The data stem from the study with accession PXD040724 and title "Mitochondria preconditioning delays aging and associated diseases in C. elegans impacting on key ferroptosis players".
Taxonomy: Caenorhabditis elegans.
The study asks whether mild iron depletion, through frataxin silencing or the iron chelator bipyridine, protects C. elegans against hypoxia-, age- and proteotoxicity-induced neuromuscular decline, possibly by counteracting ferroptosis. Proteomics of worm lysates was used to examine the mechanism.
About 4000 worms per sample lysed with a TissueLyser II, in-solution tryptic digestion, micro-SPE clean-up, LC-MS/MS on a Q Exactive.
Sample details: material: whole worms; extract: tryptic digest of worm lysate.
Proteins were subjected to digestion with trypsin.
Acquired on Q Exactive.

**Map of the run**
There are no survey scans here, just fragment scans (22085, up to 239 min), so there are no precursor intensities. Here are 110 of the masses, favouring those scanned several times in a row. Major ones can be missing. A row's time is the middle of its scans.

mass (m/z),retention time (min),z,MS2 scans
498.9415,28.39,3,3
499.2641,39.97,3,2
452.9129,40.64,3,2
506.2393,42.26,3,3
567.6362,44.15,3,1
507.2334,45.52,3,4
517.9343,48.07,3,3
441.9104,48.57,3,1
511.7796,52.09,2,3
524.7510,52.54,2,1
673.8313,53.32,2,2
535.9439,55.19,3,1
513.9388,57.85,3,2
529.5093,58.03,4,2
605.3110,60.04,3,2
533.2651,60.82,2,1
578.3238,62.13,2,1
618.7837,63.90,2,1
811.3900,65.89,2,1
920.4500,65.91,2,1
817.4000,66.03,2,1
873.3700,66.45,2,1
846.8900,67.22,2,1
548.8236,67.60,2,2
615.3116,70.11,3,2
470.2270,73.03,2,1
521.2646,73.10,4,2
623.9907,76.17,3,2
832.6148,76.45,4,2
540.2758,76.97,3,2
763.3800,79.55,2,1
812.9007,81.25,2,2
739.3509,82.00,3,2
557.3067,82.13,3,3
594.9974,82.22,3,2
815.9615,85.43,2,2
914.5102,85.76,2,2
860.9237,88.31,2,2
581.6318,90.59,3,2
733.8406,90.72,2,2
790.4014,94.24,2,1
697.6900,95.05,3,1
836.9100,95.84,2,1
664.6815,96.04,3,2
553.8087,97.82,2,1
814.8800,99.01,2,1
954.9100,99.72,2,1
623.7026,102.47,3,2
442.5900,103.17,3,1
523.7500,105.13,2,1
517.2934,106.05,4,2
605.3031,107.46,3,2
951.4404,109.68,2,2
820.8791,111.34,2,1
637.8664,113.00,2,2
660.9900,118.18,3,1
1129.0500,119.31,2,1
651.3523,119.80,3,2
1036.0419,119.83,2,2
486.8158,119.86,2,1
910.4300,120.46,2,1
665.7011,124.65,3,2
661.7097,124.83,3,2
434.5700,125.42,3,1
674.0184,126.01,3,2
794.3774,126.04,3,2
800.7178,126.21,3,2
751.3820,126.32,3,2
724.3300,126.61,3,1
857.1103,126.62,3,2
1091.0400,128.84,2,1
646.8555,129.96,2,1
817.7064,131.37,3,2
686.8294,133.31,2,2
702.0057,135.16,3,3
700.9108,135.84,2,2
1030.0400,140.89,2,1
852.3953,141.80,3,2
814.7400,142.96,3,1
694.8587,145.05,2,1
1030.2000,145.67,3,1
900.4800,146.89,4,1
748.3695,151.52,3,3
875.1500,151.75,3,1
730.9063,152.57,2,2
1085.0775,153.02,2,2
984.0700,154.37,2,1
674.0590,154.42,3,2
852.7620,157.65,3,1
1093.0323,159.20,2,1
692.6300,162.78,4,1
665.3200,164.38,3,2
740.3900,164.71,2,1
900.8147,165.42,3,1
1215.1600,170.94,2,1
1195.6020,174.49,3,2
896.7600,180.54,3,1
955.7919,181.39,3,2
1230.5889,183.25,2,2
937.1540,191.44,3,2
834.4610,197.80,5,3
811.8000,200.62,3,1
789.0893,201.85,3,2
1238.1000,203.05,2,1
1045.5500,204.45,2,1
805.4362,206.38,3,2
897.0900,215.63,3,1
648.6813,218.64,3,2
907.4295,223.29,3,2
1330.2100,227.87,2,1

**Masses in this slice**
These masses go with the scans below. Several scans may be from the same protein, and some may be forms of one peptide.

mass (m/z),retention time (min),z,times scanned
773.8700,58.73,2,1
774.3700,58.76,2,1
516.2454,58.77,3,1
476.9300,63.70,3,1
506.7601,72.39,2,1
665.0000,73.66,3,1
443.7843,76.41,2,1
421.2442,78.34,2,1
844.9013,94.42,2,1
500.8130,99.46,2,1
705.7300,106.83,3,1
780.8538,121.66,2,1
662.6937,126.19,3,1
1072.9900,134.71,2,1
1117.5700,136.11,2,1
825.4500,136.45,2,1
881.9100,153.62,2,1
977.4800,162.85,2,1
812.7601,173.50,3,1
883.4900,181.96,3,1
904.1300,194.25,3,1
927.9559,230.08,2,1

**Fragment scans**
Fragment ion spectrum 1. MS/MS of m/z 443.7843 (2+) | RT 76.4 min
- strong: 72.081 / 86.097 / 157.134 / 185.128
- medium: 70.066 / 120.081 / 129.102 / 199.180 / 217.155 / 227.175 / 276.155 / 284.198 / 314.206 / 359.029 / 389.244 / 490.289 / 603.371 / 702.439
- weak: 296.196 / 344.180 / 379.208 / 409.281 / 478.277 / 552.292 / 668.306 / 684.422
Interpretation: AIVLTLEK
Confidence: 0.99
Protein: Nuclear migration protein nudC (nud-1, G5EE74)
Fragment matches:
276.16,y2
490.29,y4
603.37,y5
702.44,y6
185.13,b2
284.20,b3
129.10,y1-H2O
157.13,a2
296.20,internal VLT-H2O
314.21,internal VLT
344.18,internal TLE
72.08,V immonium
86.10,L/I immonium

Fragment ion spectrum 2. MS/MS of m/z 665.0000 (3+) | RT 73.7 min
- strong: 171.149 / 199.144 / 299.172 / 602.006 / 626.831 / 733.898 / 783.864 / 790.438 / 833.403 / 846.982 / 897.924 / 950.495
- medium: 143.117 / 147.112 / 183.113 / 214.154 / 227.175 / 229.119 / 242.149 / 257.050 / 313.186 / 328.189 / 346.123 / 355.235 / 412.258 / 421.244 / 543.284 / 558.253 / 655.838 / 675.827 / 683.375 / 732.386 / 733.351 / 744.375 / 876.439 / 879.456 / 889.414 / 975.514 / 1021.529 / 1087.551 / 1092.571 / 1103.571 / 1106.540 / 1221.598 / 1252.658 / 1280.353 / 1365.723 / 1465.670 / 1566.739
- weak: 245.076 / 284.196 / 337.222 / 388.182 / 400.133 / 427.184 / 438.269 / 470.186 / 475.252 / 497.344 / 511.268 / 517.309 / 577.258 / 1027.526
Interpretation: VVEVTDEEAAAFEKEQAK
Confidence: 0.99
Protein: Nuclear migration protein nudC (nud-1, G5EE74)
Fragment matches:
147.11,y1
475.25,y4
732.39,y6
879.46,y7
950.50,y8
1021.53,y9
511.27,y9 2+
1092.57,y10
1221.60,y11
675.83,y12 2+
1465.67,y13
733.35,y13 2+
1566.74,y14
783.86,y14 2+
833.40,y15 2+
897.92,y16 2+
199.14,b2
328.19,b3
889.41,y16-NH3 2+
171.15,a2
229.12,internal VE
245.08,internal DE
346.12,internal TDE

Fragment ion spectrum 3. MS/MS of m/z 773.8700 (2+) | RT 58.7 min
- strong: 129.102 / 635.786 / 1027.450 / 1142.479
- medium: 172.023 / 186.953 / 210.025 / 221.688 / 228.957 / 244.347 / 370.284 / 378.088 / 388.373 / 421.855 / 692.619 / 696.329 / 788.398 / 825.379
Interpretation: LYKDAMEYAAESR
Confidence: 0.90
Protein: Probable clathrin heavy chain 1 (chc-1, P34574)
Fragment matches:
696.33,y6
825.38,y7
1027.45,y9
1142.48,y10
635.79,y11 2+

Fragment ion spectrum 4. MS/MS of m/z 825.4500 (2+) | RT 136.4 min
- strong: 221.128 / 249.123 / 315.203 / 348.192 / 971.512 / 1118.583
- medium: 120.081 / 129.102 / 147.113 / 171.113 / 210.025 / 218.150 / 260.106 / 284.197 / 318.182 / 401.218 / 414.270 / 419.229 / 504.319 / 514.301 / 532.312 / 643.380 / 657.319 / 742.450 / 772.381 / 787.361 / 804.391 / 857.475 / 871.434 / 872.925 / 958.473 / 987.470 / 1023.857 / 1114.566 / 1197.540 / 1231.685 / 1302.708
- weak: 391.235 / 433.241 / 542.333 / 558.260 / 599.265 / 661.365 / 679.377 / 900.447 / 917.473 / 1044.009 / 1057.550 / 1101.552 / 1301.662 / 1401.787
Interpretation: TFVALFNDVTQVPAK
Confidence: 0.99
Protein: Profilin-1 (pfn-1, Q9XW16)
Fragment matches:
147.11,y1
218.15,y2
315.20,y3
414.27,y4
542.33,y5
643.38,y6
742.45,y7
857.48,y8
971.51,y9
1118.58,y10
1231.69,y11
1302.71,y12
1401.79,y13
249.12,b2
348.19,b3
419.23,b4
532.31,b5
679.38,b6
129.10,y1-H2O
1101.55,y10-NH3
401.22,b4-H2O
514.30,b5-H2O
661.37,b6-H2O
221.13,a2
391.24,a4
504.32,a5
171.11,internal VA
284.20,internal VAL
318.18,internal FVA
120.08,F immonium

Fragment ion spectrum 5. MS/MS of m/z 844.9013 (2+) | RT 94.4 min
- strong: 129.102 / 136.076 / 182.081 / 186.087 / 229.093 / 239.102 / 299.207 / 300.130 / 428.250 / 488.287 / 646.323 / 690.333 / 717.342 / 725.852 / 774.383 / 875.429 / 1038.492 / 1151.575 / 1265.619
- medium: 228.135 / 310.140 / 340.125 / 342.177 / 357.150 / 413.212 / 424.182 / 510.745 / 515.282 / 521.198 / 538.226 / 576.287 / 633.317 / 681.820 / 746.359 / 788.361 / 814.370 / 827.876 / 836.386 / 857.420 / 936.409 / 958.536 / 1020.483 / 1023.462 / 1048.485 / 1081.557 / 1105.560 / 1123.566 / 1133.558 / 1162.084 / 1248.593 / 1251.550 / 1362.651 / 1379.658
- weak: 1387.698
Interpretation: KAVESMQTYLNNAGY
Confidence: 0.99
Protein: Profilin-1 (pfn-1, Q9XW16)
Fragment matches:
182.08,y1
239.10,y2
310.14,y3
424.18,y4
538.23,y5
814.37,y7
299.21,b3
428.25,b4
515.28,b5
646.32,b6
774.38,b7
875.43,b8
1038.49,b9
1151.58,b10
576.29,b10 2+
1265.62,b11
633.32,b11 2+
1379.66,b12
690.33,b12 2+
725.85,b13 2+
521.20,y5-NH3
857.42,b8-H2O
1020.48,b9-H2O
510.75,b9-H2O 2+
1133.56,b10-H2O
1248.59,b11-NH3
681.82,b12-NH3 2+
717.34,b13-NH3 2+
836.39,parent-NH3 2+
186.09,internal NA
228.14,internal LN
229.09,internal NN
300.13,internal NNA
342.18,internal LNN
357.15,internal NNAG
413.21,internal LNNA
136.08,Y immonium

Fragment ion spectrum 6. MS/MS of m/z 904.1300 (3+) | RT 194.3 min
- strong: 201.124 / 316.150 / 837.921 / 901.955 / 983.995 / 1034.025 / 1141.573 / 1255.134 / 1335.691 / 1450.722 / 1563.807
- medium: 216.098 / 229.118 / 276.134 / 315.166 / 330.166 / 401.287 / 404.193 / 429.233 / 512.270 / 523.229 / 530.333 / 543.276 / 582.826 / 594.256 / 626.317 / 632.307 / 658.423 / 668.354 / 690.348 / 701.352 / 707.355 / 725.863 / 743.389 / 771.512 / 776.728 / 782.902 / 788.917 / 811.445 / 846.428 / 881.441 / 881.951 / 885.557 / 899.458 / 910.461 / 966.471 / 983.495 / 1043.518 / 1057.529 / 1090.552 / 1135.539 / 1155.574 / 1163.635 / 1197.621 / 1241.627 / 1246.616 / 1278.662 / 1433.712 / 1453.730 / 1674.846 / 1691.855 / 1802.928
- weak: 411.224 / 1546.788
Interpretation: no confident match

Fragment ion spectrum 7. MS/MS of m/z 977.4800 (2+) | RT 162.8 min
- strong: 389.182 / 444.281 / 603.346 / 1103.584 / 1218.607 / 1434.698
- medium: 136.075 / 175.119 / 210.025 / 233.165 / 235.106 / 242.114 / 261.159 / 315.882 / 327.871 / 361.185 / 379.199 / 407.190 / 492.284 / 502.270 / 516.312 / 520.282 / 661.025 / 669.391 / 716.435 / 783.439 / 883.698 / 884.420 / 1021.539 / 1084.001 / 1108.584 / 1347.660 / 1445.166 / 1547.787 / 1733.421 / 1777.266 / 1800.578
Interpretation: ATSFISEDC(+57.02)NLLSELVR
Confidence: 0.99
Protein: ATP-dependent RNA helicase glh-2 (glh-2, Q966L9)
Fragment matches:
175.12,y1
516.31,y4
603.35,y5
716.44,y6
1103.58,y9
1218.61,y10
1347.66,y11
1434.70,y12
1547.79,y13
407.19,b4
520.28,b5
242.11,b3-H2O
389.18,b4-H2O
502.27,b5-H2O
379.20,a4
492.28,a5
233.17,internal FI-CO
235.11,internal SF
261.16,internal FI

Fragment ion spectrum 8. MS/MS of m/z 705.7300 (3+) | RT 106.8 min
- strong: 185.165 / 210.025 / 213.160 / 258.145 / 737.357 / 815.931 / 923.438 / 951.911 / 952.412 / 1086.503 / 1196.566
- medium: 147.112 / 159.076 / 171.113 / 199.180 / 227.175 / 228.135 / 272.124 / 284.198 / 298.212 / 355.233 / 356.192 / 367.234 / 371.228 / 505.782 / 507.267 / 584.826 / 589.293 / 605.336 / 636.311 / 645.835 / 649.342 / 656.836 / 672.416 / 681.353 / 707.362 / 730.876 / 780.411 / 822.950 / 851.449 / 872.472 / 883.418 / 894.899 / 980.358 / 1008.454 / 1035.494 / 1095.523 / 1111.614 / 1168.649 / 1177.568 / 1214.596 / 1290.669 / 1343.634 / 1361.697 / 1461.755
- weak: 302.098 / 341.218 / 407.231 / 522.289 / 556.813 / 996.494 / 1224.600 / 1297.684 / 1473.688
Interpretation: SAVLIAVYEGPNEVAAQVRK picked at isotope +1
Confidence: 0.99
Protein: Profilin-1 (pfn-1, Q9XW16)
Fragment matches:
147.11,y1
672.42,y6
1111.61,y10
1168.65,y11
584.83,y11 2+
1297.68,y12
649.34,y12 2+
730.88,y13 2+
780.41,y14 2+
815.93,y15 2+
872.47,y16 2+
159.08,b2
258.15,b3
371.23,b4
284.20,internal AVL
298.21,internal LIA

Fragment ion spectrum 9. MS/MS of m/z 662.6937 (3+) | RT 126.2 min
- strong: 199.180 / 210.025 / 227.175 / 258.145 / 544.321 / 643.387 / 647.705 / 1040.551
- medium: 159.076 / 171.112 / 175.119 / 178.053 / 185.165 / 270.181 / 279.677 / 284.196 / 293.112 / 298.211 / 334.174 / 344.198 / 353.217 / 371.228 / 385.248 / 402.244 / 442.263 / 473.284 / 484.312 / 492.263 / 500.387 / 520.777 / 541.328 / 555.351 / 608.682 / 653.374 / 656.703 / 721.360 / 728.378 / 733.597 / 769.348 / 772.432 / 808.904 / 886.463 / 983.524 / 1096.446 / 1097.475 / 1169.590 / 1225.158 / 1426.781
Interpretation: SAVLIAVYEGPNEVAAQVR
Confidence: 0.99
Protein: Profilin-1 (pfn-1, Q9XW16)
Fragment matches:
175.12,y1
402.24,y3
473.28,y4
544.32,y5
643.39,y6
772.43,y7
886.46,y8
983.52,y9
492.26,y9 2+
1040.55,y10
520.78,y10 2+
1169.59,y11
159.08,b2
258.15,b3
371.23,b4
484.31,b5
555.35,b6
353.22,b4-H2O
171.11,internal AV
199.18,internal LI-CO
227.18,internal LI
284.20,internal AVL
293.11,internal YE
298.21,internal LIA
334.17,internal AVY

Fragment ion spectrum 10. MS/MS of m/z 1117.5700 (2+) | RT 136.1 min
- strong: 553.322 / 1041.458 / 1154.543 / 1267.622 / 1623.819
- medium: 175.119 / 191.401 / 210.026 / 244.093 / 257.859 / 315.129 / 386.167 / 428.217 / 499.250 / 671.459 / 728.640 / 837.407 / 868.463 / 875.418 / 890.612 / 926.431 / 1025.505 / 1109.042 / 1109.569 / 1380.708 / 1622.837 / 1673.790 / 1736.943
Interpretation: AINEALNQLLIDEEDHAGLR
Confidence: 0.99
Protein: Probable clathrin heavy chain 1 (chc-1, P34574)
Fragment matches:
175.12,y1
553.32,y5
926.43,y8
1041.46,y9
1154.54,y10
1267.62,y11
1380.71,y12
1622.84,y14
868.46,y15 2+
1025.51,y18 2+
428.22,b4
499.25,b5
837.41,b8-NH3
1109.04,parent-NH3 2+
244.09,internal NE
315.13,internal NEA

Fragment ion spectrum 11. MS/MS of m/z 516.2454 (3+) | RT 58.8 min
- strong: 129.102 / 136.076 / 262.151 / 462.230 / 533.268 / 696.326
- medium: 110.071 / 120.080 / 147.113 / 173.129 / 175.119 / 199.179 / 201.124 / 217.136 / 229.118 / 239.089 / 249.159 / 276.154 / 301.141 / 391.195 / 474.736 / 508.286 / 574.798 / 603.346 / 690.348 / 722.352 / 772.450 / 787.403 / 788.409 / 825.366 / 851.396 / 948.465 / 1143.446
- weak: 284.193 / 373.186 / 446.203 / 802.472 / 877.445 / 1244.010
Interpretation: LYKDAMEYAAESR
Confidence: 0.99
Protein: Probable clathrin heavy chain 1 (chc-1, P34574)
Fragment matches:
175.12,y1
262.15,y2
391.20,y3
462.23,y4
533.27,y5
696.33,y6
825.37,y7
722.35,b6
851.40,b7
373.19,y3-H2O
249.16,a2
446.20,internal KDAM
136.08,Y immonium

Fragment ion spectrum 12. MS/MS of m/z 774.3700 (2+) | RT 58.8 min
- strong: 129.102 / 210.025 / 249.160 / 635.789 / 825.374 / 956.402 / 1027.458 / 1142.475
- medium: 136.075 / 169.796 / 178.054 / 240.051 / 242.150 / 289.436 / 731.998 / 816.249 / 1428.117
Interpretation: LYKDAMEYAAESR picked at isotope +1
Confidence: 0.90
Protein: Probable clathrin heavy chain 1 (chc-1, P34574)
Fragment matches:
825.37,y7
1027.46,y9
1142.48,y10
635.79,y11 2+
249.16,a2
136.08,Y immonium

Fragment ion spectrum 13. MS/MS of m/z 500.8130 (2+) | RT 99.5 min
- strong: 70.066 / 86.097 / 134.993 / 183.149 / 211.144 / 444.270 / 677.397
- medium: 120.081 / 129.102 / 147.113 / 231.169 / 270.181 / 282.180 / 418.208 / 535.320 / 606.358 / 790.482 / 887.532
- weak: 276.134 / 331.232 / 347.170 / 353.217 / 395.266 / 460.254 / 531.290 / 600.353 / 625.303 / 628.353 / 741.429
Interpretation: IPIAAGFAIK
Confidence: 0.99
Protein: Nuclear migration protein nudC (nud-1, G5EE74)
Fragment matches:
147.11,y1
331.23,y3
535.32,y5
606.36,y6
677.40,y7
790.48,y8
887.53,y9
444.27,y9 2+
211.14,b2
395.27,b4
741.43,b8
129.10,y1-H2O
183.15,a2
276.13,internal AGF
282.18,internal PIA
347.17,internal AAGF
353.22,internal PIAA
70.07,P immonium
86.10,L/I immonium
120.08,F immonium

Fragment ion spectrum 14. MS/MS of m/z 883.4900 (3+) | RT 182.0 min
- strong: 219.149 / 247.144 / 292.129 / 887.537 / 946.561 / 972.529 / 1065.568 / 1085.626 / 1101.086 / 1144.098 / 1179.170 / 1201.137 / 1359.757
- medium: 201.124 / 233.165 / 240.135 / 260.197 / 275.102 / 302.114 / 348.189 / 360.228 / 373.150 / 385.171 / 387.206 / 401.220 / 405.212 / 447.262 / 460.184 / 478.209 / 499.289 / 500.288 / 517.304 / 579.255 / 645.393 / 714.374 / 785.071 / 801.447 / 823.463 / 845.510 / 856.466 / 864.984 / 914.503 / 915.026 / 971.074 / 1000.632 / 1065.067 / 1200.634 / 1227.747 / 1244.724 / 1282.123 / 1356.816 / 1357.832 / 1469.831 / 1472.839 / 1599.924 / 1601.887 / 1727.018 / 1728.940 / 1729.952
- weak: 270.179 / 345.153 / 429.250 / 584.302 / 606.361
Interpretation: YQWTQTLQELEVKIPIAAGFAIK picked at isotope +1
Confidence: 0.90
Protein: Nuclear migration protein nudC (nud-1, G5EE74)
Fragment matches:
260.20,y2
606.36,y6
887.54,y9
1000.63,y10
1356.82,y13
1727.02,y16
971.07,y18 2+
1085.63,y20 2+
292.13,b2
478.21,b3
579.26,b4
275.10,b2-NH3

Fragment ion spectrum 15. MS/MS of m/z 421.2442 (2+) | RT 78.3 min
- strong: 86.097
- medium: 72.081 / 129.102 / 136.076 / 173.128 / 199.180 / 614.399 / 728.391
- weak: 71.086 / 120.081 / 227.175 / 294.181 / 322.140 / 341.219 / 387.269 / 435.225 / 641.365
Interpretation: ISAYLFK
Confidence: 0.98
Protein: Probable clathrin heavy chain 1 (chc-1, P34574)
Fragment matches:
294.18,y2
641.37,y5
728.39,y6
435.23,b4
129.10,y1-H2O
173.13,a2
322.14,internal SAY
86.10,L/I immonium
120.08,F immonium
136.08,Y immonium

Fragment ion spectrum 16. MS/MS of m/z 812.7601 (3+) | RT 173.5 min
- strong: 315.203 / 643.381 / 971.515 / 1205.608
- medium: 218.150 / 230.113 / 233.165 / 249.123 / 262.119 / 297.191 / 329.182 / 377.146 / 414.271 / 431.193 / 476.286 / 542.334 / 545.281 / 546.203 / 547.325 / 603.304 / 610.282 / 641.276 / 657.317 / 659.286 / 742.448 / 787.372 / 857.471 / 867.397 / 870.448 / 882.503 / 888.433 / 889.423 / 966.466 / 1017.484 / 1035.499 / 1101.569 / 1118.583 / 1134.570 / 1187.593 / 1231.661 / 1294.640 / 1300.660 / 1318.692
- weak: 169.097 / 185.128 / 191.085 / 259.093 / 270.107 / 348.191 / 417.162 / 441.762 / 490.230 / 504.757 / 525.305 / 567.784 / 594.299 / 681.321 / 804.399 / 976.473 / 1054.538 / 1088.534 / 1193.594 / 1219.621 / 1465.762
Against scan 4, the neutral mass is about 786.37 Da heavier. The peaks in common include scan 4's y4, y5, y6, y7, y8, y9, y10 and y11. Shifted by that mass: that scan's b2 to 1035.50 (b9 here), b3 to 1134.57 (b10 here), b4 to 1205.61 (b11 here), b5 to 1318.69 (b12 here), b6 to 1465.76 (b13 here).
Interpretation: ASEEELKTFVALFNDVTQVPAK
Confidence: 0.99
Protein: Profilin-1 (pfn-1, Q9XW16)
Fragment matches:
218.15,y2
315.20,y3
414.27,y4
542.33,y5
643.38,y6
742.45,y7
857.47,y8
971.52,y9
1118.58,y10
1231.66,y11
417.16,b4
546.20,b5
659.29,b6
787.37,b7
888.43,b8
1035.50,b9
1134.57,b10
567.78,b10 2+
1205.61,b11
603.30,b11 2+
1318.69,b12
1465.76,b13
297.19,y3-H2O
525.31,y5-NH3
1101.57,y10-NH3
270.11,b3-H2O
641.28,b6-H2O
1017.48,b9-H2O
1187.59,b11-H2O
594.30,b11-H2O 2+
1300.66,b12-H2O
169.10,internal PA
185.13,internal AL
230.11,internal TQ
249.12,internal TF
259.09,internal EE
262.12,internal FN
329.18,internal VTQ
348.19,internal TFV
377.15,internal FND
476.29,internal KTFV
490.23,internal LFND

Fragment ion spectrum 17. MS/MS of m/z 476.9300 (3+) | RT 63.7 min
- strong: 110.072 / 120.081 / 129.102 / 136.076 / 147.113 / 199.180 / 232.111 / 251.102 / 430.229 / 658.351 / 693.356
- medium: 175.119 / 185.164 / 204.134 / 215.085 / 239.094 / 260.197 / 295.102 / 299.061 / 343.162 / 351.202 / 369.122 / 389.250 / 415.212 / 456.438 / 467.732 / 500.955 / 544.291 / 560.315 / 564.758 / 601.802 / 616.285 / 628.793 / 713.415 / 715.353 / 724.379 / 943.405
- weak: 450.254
Interpretation: not identified

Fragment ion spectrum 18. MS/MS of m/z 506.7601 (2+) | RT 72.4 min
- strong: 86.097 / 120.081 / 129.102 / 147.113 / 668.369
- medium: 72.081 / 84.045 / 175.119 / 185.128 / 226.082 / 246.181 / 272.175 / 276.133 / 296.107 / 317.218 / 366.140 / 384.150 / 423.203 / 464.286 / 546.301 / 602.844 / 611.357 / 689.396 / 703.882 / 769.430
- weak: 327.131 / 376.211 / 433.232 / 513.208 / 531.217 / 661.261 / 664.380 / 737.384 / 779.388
Interpretation: ENTGFFAVK
Confidence: 0.99
Protein: Profilin-1 (pfn-1, Q9XW16)
Fragment matches:
147.11,y1
246.18,y2
317.22,y3
464.29,y4
611.36,y5
769.43,y7
129.10,y1-H2O
376.21,y7-H2O 2+
433.23,y8-H2O 2+
226.08,b2-H2O
327.13,b3-H2O
384.15,b4-H2O
531.22,b5-H2O
423.20,internal GFFA
72.08,V immonium
84.05,E-H2O immonium
120.08,F immonium

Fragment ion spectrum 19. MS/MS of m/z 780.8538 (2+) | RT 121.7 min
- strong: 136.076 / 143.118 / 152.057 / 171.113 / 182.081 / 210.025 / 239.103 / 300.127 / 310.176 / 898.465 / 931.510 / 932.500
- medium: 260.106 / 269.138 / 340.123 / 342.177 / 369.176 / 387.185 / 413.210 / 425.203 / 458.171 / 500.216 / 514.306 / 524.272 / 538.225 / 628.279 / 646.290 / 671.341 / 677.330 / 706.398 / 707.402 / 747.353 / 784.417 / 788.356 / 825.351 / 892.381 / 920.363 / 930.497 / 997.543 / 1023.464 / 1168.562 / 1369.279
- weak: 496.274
Relative to scan 5, this peptide measures about 128.10 Da lighter. The peaks in common include scan 5's y1, y2 and y5. Shifted by that mass: scan 5's b3 to 171.11 (b2 here), b5 to 387.19 (b4 here), b7 to 646.29 (b6 here).
Interpretation: AVESMQTYLNNAGY
Confidence: 0.90
Protein: Profilin-1 (pfn-1, Q9XW16)
Fragment matches:
182.08,y1
239.10,y2
538.23,y5
171.11,b2
387.19,b4
646.29,b6
369.18,b4-H2O
500.22,b5-H2O
628.28,b6-H2O
892.38,b8-H2O
143.12,a2
260.11,internal MQ
300.13,internal NNA
342.18,internal LNN
136.08,Y immonium
Further peaks fit a co-eluting peptide: LTTDPHFSESGTAVNLFVDYK (3+), giving y2 310.18, y3 425.20, y4 524.27, y5 671.34, y7 898.47

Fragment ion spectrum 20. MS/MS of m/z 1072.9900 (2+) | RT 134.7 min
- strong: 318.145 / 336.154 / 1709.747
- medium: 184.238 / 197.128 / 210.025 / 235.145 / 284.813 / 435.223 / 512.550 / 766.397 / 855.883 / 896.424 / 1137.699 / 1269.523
Interpretation: ATYVPVEDNMEEVFNMQK picked at isotope +1
Confidence: 0.60
Also possible: none of these (confidence 0.40)
Protein: ATP-dependent RNA helicase glh-2 (glh-2, Q966L9), if the peptide is right
Fragment matches:
766.40,y6
1709.75,y14
336.15,b3
435.22,b4
318.15,b3-H2O
197.13,internal VP

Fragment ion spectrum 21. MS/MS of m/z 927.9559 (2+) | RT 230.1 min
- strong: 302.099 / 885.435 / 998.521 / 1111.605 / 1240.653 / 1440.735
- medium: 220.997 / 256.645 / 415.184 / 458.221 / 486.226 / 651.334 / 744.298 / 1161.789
Interpretation: N(+0.98)GELAEELLSFFLDEK
Confidence: 0.95
Protein: Probable clathrin heavy chain 1 (chc-1, P34574)
Fragment matches:
651.33,y5
885.44,y7
998.52,y8
1111.61,y9
1240.65,y10
1440.74,y12
302.10,b3
415.18,b4
486.23,b5
744.30,b7

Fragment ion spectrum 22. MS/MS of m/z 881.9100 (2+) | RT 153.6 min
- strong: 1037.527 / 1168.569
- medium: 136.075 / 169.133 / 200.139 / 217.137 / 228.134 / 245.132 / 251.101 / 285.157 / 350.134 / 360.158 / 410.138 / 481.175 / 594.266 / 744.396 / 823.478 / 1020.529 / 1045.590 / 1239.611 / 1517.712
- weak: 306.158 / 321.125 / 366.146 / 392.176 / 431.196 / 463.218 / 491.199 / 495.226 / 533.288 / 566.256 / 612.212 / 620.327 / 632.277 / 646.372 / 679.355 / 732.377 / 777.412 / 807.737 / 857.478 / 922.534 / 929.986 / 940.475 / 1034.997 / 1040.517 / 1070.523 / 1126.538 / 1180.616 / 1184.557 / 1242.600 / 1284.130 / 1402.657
Interpretation: IMDYAMPYMIQVMR picked at isotope +1
Confidence: 0.99
Protein: Probable clathrin heavy chain 1 (chc-1, P34574)
Fragment matches:
306.16,y2
533.29,y4
646.37,y5
777.41,y6
940.48,y7
1037.53,y8
1168.57,y9
1239.61,y10
1402.66,y11
1517.71,y12
245.13,b2
360.16,b3
594.27,b5
217.14,a2
200.14,internal QV-CO
228.13,internal QV
350.13,internal DYA
366.15,internal YAM
410.14,internal MDY
481.18,internal MDYA
732.38,internal PYMIQV
136.08,Y immonium

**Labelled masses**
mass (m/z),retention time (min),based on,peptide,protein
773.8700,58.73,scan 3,LYKDAMEYAAESR,chc-1
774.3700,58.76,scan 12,LYKDAMEYAAESR picked at isotope +1,chc-1
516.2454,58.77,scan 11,LYKDAMEYAAESR,chc-1
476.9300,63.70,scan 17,unknown,-
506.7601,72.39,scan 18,ENTGFFAVK,pfn-1
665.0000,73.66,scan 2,VVEVTDEEAAAFEKEQAK,nud-1
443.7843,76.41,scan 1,AIVLTLEK,nud-1
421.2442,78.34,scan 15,ISAYLFK,chc-1
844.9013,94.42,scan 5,KAVESMQTYLNNAGY,pfn-1
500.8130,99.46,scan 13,IPIAAGFAIK,nud-1
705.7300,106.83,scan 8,SAVLIAVYEGPNEVAAQVRK picked at isotope +1,pfn-1
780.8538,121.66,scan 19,AVESMQTYLNNAGY,pfn-1
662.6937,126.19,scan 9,SAVLIAVYEGPNEVAAQVR,pfn-1
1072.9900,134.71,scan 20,ATYVPVEDNMEEVFNMQK picked at isotope +1 (uncertain),"glh-2, if the peptide is right"
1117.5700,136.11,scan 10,AINEALNQLLIDEEDHAGLR,chc-1
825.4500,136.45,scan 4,TFVALFNDVTQVPAK,pfn-1
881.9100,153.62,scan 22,IMDYAMPYMIQVMR picked at isotope +1,chc-1
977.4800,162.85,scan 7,ATSFISEDC(+57.02)NLLSELVR,glh-2
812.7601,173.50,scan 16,ASEEELKTFVALFNDVTQVPAK,pfn-1
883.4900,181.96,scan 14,YQWTQTLQELEVKIPIAAGFAIK picked at isotope +1,nud-1
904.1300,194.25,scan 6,unknown,-
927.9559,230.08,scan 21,N(+0.98)GELAEELLSFFLDEK,chc-1

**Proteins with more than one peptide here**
- Scans 1, 2, 13 and 14: 4 peptides of Nuclear migration protein nudC (nud-1, G5EE74). These scans cover residues 101-118, 161-183 and 229-236 of its 320 residues.
- Scans 3, 10, 11, 12, 15, 21 and 22: 5 peptides of Probable clathrin heavy chain 1 (chc-1, P34574). These scans cover residues 1464-1483, 1512-1518, 1535-1563 and 1593-1606 of its 1681 residues.
- Scans 4, 5, 8, 9, 16, 18 and 19: 7 peptides of Profilin-1 (pfn-1, Q9XW16). These scans cover residues 43-64, 88-96 and 99-132 of its 132 residues.